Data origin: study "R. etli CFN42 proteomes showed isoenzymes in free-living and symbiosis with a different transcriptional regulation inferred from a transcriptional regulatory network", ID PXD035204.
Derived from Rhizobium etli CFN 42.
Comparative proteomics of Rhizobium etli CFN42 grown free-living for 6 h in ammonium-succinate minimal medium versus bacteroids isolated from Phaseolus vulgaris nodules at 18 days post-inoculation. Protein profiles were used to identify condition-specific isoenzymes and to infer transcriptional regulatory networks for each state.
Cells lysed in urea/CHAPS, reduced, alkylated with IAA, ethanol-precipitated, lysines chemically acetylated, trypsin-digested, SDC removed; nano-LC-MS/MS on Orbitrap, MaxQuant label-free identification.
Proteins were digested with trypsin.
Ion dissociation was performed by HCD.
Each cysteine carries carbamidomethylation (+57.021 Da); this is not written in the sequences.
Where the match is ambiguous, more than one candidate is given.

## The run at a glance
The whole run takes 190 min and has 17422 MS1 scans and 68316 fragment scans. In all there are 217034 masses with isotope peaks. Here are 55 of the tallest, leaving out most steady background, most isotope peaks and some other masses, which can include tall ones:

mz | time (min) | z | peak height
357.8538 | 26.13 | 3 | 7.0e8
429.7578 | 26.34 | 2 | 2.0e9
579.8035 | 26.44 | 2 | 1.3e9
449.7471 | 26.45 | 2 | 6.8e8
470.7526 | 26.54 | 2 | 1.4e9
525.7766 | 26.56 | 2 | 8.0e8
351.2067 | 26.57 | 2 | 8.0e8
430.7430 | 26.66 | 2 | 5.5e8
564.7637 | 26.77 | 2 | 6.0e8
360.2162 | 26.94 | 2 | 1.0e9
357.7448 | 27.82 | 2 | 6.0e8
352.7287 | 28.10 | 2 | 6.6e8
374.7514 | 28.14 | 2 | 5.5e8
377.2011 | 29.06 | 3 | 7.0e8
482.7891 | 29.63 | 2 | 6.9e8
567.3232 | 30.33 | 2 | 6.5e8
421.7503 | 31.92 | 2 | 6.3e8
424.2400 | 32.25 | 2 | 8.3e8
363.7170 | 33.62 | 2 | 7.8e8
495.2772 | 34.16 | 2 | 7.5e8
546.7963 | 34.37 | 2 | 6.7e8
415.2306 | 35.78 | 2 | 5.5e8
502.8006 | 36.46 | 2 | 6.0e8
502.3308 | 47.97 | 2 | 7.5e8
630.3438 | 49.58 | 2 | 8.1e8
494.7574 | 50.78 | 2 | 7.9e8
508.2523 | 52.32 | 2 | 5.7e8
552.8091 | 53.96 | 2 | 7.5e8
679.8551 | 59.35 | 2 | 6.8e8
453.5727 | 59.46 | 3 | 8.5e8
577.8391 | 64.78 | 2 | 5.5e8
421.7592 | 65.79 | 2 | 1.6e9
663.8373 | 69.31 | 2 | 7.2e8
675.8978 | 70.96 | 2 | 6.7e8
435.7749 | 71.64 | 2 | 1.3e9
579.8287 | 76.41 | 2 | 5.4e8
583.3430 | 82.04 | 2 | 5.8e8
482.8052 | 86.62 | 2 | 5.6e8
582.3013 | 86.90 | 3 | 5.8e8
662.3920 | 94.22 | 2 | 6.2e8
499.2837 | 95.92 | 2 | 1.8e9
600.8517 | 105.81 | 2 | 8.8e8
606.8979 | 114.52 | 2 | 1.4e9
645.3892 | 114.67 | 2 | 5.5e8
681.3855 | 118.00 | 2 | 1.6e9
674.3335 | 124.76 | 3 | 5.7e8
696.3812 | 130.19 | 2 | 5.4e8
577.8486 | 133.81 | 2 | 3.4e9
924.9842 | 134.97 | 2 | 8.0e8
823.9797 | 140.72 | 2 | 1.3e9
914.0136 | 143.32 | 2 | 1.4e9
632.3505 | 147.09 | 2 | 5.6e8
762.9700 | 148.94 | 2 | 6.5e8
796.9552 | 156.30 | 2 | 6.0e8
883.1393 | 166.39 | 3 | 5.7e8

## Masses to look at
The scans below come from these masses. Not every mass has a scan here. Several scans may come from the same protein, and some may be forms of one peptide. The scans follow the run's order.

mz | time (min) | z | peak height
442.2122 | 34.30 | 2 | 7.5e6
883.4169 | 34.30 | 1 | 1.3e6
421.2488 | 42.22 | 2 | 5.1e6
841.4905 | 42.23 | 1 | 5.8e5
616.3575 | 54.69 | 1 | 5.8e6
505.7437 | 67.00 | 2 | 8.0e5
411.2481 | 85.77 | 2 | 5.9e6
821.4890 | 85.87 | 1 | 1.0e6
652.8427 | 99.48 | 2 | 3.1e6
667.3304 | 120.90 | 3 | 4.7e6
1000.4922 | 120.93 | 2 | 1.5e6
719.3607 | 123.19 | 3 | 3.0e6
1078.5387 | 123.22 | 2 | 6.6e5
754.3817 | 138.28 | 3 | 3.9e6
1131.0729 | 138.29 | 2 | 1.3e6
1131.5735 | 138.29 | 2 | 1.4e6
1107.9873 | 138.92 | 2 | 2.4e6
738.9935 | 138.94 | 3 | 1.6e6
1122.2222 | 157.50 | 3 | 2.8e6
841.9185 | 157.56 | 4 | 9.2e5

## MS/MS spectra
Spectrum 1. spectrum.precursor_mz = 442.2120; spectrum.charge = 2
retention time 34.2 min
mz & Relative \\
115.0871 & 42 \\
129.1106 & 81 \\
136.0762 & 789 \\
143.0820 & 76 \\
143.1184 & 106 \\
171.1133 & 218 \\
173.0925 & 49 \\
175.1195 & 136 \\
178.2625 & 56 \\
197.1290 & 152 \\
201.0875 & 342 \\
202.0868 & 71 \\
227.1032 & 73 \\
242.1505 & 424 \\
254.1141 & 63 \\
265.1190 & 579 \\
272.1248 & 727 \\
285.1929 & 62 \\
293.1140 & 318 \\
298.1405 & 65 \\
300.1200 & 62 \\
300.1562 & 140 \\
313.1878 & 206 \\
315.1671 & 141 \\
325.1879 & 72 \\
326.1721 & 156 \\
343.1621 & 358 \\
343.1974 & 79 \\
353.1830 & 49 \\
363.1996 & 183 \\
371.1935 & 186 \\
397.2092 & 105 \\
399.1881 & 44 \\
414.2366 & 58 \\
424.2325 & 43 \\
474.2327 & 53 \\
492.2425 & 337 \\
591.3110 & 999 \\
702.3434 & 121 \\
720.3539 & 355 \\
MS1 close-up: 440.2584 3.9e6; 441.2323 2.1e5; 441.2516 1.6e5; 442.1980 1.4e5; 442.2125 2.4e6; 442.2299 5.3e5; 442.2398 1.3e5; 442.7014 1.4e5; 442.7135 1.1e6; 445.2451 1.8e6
Peptide: YEVETSR
How sure: very high, 99%
Source protein: Beta-1,2-glucan production associated transmembrane protein (ndvB, Q2K345)
What each peak is: 136.0762 (imm(Y)); 175.1195 (y1); 265.1190 (a2); 293.1140 (b2); 363.1996 (y3); 474.2327 (y4-H2O); 492.2425 (y4); 591.3110 (y5); 702.3434 (y6-H2O); 720.3539 (y6)

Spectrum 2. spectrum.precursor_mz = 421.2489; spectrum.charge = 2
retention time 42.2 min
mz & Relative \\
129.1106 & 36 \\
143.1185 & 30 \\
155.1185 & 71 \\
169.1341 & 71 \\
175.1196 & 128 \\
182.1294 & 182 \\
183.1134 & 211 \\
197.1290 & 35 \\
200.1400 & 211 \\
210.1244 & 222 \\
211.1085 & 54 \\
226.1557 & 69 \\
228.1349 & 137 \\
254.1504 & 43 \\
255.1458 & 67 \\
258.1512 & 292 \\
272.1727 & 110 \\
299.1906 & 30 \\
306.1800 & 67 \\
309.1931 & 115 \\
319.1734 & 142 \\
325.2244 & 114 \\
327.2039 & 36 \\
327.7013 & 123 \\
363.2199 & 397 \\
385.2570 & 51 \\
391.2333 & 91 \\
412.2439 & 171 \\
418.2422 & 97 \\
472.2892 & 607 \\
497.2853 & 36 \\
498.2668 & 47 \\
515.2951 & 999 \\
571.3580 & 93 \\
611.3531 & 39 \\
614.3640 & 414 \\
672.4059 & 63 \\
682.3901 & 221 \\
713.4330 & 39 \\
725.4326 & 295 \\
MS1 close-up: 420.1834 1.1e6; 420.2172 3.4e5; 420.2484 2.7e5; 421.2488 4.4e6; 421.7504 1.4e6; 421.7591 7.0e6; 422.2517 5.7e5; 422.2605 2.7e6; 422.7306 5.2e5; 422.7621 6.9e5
Peptide: QVVPVGSR
How sure: very high, 99%
Source protein: Beta-1,2-glucan production associated transmembrane protein (ndvB, Q2K345)
What each peak is: 169.1341 (internal VP-CO); 175.1196 (y1); 197.1290 (internal VP); 200.1400 (a2); 210.1244 (b2-H2O); 211.1085 (b2-NH3); 228.1349 (b2); 254.1504 (internal PVG); 258.1512 (y5^2+); 309.1931 (b3-H2O); 319.1734 (y3); 327.2039 (b3); 412.2439 (prec-H2O^2+); 418.2422 (y4); 497.2853 (y5-H2O); 498.2668 (y5-NH3); 515.2951 (y5); 614.3640 (y6); 713.4330 (y7)

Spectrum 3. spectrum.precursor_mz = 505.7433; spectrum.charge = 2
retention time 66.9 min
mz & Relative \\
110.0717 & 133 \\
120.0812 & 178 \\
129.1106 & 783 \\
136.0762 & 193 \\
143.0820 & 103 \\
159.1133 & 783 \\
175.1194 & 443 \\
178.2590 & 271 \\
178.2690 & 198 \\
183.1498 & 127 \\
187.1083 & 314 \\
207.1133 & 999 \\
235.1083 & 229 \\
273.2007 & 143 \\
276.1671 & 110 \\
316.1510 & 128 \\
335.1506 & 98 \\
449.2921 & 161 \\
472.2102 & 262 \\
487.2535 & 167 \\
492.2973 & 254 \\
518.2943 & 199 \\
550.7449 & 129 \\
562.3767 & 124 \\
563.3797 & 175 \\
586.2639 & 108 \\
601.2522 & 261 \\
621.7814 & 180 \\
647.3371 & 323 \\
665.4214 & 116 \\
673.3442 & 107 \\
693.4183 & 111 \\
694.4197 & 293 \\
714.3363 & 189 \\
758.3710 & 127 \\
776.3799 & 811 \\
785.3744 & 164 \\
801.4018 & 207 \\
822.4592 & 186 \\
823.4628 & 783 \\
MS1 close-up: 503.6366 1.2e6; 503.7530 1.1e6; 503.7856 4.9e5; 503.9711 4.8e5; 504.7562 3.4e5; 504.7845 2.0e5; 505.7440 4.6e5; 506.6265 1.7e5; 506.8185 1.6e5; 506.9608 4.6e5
Peptide: SFEETLER
How sure: very high, 98%
Source protein: Beta-1,2-glucan production associated transmembrane protein (ndvB, Q2K345)
What each peak is: 120.0812 (imm(F)); 175.1194 (y1); 207.1133 (a2); 235.1083 (b2); 518.2943 (y4); 647.3371 (y5); 758.3710 (y6-H2O); 776.3799 (y6)

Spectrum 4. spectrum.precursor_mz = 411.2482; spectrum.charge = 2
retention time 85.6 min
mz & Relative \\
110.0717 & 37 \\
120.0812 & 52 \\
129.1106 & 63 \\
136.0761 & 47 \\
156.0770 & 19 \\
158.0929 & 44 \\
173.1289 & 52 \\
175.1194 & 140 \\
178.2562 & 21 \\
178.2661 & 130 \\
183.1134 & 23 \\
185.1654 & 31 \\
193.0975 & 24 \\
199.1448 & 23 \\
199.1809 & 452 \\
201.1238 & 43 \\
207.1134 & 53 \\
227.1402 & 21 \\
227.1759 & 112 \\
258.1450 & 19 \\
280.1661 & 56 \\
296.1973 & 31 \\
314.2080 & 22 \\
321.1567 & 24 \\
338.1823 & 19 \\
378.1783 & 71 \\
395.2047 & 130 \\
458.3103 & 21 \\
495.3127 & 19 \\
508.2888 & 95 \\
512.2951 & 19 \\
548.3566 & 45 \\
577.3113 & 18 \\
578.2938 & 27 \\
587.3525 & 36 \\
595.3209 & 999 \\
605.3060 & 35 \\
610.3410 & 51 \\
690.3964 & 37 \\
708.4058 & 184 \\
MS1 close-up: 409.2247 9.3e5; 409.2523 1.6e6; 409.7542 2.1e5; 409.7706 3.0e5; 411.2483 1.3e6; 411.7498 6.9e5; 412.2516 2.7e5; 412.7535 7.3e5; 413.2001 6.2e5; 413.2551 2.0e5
Peptide: LLSIGYR
How sure: very high, 99%
Source protein: Beta-1,2-glucan production associated transmembrane protein (ndvB, Q2K345)
What each peak is: 136.0761 (imm(Y)); 158.0929 (y1-NH3); 173.1289 (internal LS-CO); 175.1194 (y1); 183.1134 (internal LS-H2O); 199.1809 (a2); 201.1238 (internal LS); 227.1759 (b2); 258.1450 (internal SIG); 296.1973 (b3-H2O); 314.2080 (b3); 321.1567 (y2-NH3); 338.1823 (y2); 378.1783 (y3-NH3); 395.2047 (y3); 508.2888 (y4); 577.3113 (y5-H2O); 578.2938 (y5-NH3); 595.3209 (y5); 690.3964 (y6-H2O); 708.4058 (y6)

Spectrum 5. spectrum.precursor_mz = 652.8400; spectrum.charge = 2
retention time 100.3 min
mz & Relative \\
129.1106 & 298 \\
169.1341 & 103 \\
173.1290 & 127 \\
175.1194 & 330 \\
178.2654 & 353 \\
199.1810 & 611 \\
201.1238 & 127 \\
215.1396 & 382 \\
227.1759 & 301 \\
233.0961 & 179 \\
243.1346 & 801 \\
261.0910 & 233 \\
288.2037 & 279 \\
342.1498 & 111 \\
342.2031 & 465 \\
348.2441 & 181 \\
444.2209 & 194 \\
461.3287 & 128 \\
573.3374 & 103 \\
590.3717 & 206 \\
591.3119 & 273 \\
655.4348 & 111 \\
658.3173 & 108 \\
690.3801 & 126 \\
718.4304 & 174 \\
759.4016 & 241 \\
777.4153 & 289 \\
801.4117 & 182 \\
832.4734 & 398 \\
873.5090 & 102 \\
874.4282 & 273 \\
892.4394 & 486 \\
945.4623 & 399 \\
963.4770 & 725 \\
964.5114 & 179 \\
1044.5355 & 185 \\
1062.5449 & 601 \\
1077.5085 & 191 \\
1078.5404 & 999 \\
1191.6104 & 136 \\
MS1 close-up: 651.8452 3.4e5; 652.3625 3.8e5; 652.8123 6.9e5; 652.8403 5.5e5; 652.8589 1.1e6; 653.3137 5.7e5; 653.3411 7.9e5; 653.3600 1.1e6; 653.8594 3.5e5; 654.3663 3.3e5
Peptide: LEVADSVSSELR
How sure: very high, 99%
Source protein: Beta-1,2-glucan production associated transmembrane protein (ndvB, Q2K345)
What each peak is: 175.1194 (y1); 215.1396 (a2); 243.1346 (b2); 288.2037 (y2); 342.2031 (b3); 591.3119 (y5); 690.3801 (y6); 759.4016 (y7-H2O); 777.4153 (y7); 874.4282 (y8-H2O); 892.4394 (y8); 945.4623 (y9-H2O); 963.4770 (y9); 1044.5355 (y10-H2O); 1062.5449 (y10)

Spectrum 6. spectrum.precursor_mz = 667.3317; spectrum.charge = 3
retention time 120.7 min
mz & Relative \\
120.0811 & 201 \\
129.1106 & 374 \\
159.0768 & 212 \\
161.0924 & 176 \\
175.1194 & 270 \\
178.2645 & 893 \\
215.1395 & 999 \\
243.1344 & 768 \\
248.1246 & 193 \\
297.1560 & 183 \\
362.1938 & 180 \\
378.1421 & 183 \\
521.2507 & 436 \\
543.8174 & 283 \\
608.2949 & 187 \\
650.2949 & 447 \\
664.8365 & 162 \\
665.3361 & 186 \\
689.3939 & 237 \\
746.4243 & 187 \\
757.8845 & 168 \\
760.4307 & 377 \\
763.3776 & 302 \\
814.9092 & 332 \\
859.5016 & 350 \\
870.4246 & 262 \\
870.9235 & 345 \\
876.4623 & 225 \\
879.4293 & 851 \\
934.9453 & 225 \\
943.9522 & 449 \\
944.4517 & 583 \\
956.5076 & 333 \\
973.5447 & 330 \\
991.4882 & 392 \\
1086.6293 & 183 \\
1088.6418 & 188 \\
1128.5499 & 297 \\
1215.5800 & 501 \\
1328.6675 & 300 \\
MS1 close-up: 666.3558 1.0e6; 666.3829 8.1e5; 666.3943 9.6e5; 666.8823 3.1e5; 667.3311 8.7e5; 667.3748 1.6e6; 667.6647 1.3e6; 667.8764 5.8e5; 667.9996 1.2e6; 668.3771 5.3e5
Peptide: IEENSVLSHDLLEGSMAR
How sure: very high, 99%
Source protein: Beta-1,2-glucan production associated transmembrane protein (ndvB, Q2K345)
What each peak is: 175.1194 (y1); 215.1395 (a2); 243.1344 (b2); 521.2507 (y5); 608.2949 (y11^2+); 650.2949 (y6); 664.8365 (y12^2+); 665.3361 (y12^2+ 13C); 757.8845 (y14^2+); 763.3776 (y7); 814.9092 (y15^2+); 870.4246 (y16-H2O^2+); 870.9235 (y16-NH3^2+); 876.4623 (y8); 879.4293 (y16^2+); 934.9453 (y17-H2O^2+); 943.9522 (y17^2+); 944.4517 (y17^2+ 13C); 991.4882 (y9); 1128.5499 (y10); 1215.5800 (y11); 1328.6675 (y12)

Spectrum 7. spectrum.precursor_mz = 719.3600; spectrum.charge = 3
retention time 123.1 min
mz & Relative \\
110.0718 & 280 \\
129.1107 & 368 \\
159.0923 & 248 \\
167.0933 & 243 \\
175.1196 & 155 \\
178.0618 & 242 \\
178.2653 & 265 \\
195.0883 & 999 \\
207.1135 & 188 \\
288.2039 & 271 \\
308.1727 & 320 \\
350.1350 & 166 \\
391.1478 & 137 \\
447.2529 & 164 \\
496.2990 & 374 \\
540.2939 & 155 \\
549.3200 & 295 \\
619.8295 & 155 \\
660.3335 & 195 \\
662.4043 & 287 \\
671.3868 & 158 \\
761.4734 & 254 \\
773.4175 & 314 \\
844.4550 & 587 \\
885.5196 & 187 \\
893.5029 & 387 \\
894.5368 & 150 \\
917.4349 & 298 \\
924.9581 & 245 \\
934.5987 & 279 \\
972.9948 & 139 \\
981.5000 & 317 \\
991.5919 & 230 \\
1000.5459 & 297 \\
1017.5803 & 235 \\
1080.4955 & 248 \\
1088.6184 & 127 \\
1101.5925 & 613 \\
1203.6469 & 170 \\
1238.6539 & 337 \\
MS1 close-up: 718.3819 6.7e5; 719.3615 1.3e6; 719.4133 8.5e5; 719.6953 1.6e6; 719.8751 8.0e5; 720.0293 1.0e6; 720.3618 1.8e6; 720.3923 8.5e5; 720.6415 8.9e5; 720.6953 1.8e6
Peptide: GHLFNWYHTDTLQTLGPR
How sure: high, 90%
Source protein: Beta-1,2-glucan production associated transmembrane protein (ndvB, Q2K345)
What each peak is: 110.0718 (imm(H)); 159.0923 (imm(W)); 167.0933 (a2); 175.1196 (y1); 195.0883 (b2); 308.1727 (b3); 619.8295 (y11^2+); 671.3868 (y6); 885.5196 (y8); 924.9581 (y15^2+); 972.9948 (y16-NH3^2+); 981.5000 (y16^2+); 1000.5459 (y9); 1101.5925 (y10); 1238.6539 (y11)

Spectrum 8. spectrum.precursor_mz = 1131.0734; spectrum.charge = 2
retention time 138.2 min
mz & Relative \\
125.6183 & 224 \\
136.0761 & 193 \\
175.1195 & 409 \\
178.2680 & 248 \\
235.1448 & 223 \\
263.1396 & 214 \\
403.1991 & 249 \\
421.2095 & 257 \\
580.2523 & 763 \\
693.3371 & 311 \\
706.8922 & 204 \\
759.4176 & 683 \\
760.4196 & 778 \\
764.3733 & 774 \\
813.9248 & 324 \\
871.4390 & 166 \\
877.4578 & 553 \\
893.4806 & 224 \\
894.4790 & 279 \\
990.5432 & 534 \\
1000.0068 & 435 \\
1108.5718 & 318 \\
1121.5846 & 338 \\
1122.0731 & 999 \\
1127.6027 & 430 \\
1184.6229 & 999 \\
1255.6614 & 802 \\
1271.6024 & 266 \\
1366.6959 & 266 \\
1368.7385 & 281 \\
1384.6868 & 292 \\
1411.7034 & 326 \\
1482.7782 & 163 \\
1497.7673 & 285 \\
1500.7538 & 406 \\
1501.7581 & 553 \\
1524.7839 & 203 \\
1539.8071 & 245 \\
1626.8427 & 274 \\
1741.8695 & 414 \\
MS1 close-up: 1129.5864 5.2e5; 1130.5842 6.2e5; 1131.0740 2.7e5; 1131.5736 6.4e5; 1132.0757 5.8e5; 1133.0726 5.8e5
Peptide: YVSAVDSGNLAGHLIAISSACR
How sure: very high, 99%
Source protein: Beta-1,2-glucan production associated transmembrane protein (ndvB, Q2K345)
What each peak is: 136.0761 (imm(Y)); 175.1195 (y1); 235.1448 (a2); 263.1396 (b2); 403.1991 (b4-H2O); 421.2095 (b4); 580.2523 (y5); 693.3371 (y6); 764.3733 (y7); 813.9248 (y16^2+); 871.4390 (y17^2+); 877.4578 (y8); 990.5432 (y9); 1000.0068 (y20^2+); 1122.0731 (prec-H2O^2+); 1127.6027 (y10); 1184.6229 (y11); 1255.6614 (y12); 1271.6024 (b13); 1368.7385 (y13); 1384.6868 (b14); 1482.7782 (y14); 1497.7673 (b15); 1539.8071 (y15); 1626.8427 (y16); 1741.8695 (y17)

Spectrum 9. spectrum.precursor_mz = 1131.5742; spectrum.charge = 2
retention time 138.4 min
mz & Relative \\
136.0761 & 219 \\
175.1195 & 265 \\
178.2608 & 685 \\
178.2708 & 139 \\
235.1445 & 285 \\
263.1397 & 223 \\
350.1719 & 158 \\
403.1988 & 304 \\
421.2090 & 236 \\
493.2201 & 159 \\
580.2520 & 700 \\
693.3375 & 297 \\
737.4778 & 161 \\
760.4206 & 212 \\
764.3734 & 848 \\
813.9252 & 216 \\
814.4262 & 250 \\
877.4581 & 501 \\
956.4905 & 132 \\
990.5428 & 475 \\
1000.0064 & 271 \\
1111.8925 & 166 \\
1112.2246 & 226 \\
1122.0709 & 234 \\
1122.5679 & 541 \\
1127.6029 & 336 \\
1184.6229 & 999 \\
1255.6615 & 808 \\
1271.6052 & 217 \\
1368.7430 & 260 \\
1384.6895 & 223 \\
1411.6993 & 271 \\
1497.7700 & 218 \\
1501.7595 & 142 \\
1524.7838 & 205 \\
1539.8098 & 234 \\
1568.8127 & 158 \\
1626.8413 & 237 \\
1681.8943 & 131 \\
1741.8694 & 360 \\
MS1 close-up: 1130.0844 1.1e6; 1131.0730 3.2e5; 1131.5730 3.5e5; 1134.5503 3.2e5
Peptide: YVSAVDSGNLAGHLIAISSACR isolated at M+1
How sure: very high, 99%
Source protein: Beta-1,2-glucan production associated transmembrane protein (ndvB, Q2K345)
What each peak is: 136.0761 (imm(Y)); 175.1195 (y1); 235.1445 (a2); 263.1397 (b2); 350.1719 (b3); 403.1988 (b4-H2O); 421.2090 (b4); 493.2201 (y4); 580.2520 (y5); 693.3375 (y6); 764.3734 (y7); 813.9252 (y16^2+); 814.4262 (y16^2+ 13C); 877.4581 (y8); 956.4905 (y19^2+); 990.5428 (y9); 1000.0064 (y20^2+); 1122.0709 (prec-H2O^2+); 1122.5679 (prec-NH3^2+); 1127.6029 (y10); 1184.6229 (y11); 1255.6615 (y12); 1271.6052 (b13); 1368.7430 (y13); 1384.6895 (b14); 1497.7700 (b15); 1539.8098 (y15); 1568.8127 (b16); 1626.8413 (y16); 1681.8943 (b17); 1741.8694 (y17)

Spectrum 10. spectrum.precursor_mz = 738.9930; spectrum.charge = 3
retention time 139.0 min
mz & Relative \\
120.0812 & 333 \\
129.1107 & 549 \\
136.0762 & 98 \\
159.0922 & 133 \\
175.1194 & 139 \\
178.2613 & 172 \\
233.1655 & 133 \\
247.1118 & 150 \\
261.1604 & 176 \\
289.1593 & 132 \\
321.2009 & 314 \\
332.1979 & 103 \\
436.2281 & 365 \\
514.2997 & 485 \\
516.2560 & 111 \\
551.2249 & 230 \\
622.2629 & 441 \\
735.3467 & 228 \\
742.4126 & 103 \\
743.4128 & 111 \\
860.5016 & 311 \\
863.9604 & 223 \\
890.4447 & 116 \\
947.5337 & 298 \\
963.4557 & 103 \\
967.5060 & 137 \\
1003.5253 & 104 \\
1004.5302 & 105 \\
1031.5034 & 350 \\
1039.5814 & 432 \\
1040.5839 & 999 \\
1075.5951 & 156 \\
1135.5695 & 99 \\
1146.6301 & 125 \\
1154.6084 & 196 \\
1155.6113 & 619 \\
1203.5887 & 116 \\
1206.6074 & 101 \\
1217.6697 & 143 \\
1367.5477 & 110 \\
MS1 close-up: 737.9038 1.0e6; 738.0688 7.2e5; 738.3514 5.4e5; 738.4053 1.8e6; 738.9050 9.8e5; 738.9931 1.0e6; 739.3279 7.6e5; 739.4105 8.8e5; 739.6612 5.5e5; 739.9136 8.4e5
Peptide: VESGELDQACYDLLASECR
How sure: high, 90%
Source protein: Beta-1,2-glucan production associated transmembrane protein (ndvB, Q2K345)
What each peak is: 136.0762 (imm(Y)); 175.1194 (y1); 551.2249 (y4); 622.2629 (y5); 735.3467 (y6); 963.4557 (y8); 1367.5477 (b12)

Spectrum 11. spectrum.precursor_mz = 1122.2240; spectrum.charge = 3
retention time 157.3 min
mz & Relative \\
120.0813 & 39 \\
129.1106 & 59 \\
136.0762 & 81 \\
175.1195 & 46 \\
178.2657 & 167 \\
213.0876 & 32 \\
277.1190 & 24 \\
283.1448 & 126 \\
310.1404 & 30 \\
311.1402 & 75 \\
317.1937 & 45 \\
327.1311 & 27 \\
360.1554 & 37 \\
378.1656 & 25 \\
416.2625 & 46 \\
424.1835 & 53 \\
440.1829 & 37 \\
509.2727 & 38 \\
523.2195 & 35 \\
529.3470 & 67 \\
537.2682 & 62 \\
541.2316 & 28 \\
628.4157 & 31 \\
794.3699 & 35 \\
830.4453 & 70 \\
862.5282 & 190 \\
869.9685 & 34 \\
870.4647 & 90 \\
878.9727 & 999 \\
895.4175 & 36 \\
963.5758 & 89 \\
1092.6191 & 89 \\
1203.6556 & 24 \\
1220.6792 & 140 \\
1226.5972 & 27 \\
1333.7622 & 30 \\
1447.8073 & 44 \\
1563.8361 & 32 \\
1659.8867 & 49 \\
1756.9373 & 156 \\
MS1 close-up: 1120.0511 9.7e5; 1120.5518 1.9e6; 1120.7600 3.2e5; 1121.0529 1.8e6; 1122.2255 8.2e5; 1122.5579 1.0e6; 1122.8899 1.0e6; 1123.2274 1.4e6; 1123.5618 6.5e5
Peptide: YFETFTTAEQNYLPPDNIQETPHVIVAAR
How sure: very high, 99%
Source protein: Beta-1,2-glucan production associated transmembrane protein (ndvB, Q2K345)
What each peak is: 120.0813 (imm(F)); 136.0762 (imm(Y)); 175.1195 (y1); 213.0876 (internal PD); 277.1190 (internal FE); 283.1448 (a2); 310.1404 (internal PPD); 311.1402 (b2); 317.1937 (y3); 327.1311 (internal PDN); 360.1554 (internal FET-H2O); 378.1656 (internal FET); 416.2625 (y4); 424.1835 (internal PPDN); 440.1829 (b3); 523.2195 (b4-H2O); 529.3470 (y5); 537.2682 (internal PPDNI); 541.2316 (b4); 628.4157 (y6); 830.4453 (y15^2+); 862.5282 (y8); 869.9685 (y16-H2O^2+); 870.4647 (y16-NH3^2+); 878.9727 (y16^2+); 963.5758 (y9); 1092.6191 (y10); 1203.6556 (y11-NH3); 1220.6792 (y11); 1333.7622 (y12); 1447.8073 (y13); 1659.8867 (y15); 1756.9373 (y16)

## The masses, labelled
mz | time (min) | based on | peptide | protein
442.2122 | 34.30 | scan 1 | YEVETSR | ndvB
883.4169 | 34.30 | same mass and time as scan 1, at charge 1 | YEVETSR | ndvB
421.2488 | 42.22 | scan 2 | QVVPVGSR | ndvB
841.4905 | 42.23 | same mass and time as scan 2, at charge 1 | QVVPVGSR | ndvB
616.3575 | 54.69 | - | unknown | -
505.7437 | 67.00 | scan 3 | SFEETLER | ndvB
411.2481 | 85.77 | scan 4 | LLSIGYR | ndvB
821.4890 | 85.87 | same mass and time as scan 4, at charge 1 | LLSIGYR | ndvB
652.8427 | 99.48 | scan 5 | LEVADSVSSELR | ndvB
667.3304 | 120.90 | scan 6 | IEENSVLSHDLLEGSMAR | ndvB
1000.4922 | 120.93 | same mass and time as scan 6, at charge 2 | IEENSVLSHDLLEGSMAR | ndvB
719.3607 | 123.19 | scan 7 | GHLFNWYHTDTLQTLGPR | ndvB
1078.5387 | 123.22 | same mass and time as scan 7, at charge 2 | GHLFNWYHTDTLQTLGPR | ndvB
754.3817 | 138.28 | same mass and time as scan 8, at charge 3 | YVSAVDSGNLAGHLIAISSACR | ndvB
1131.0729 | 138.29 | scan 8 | YVSAVDSGNLAGHLIAISSACR | ndvB
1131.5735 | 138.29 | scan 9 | YVSAVDSGNLAGHLIAISSACR isolated at M+1 | ndvB
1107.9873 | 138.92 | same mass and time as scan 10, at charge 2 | VESGELDQACYDLLASECR | ndvB
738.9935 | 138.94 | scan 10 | VESGELDQACYDLLASECR | ndvB
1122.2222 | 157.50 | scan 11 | YFETFTTAEQNYLPPDNIQETPHVIVAAR | ndvB
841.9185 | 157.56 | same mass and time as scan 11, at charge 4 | YFETFTTAEQNYLPPDNIQETPHVIVAAR | ndvB

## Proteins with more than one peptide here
- Scans 1, 2, 3, 4, 5, 6, 7, 8, 9, 10 and 11: 10 peptides of Beta-1,2-glucan production associated transmembrane protein (ndvB, Q2K345). These scans cover residues 715-732, 749-755, 973-984, 993-1021, 1044-1051, 1067-1106, 1263-1288 and 1311-1318 of its 2825 residues.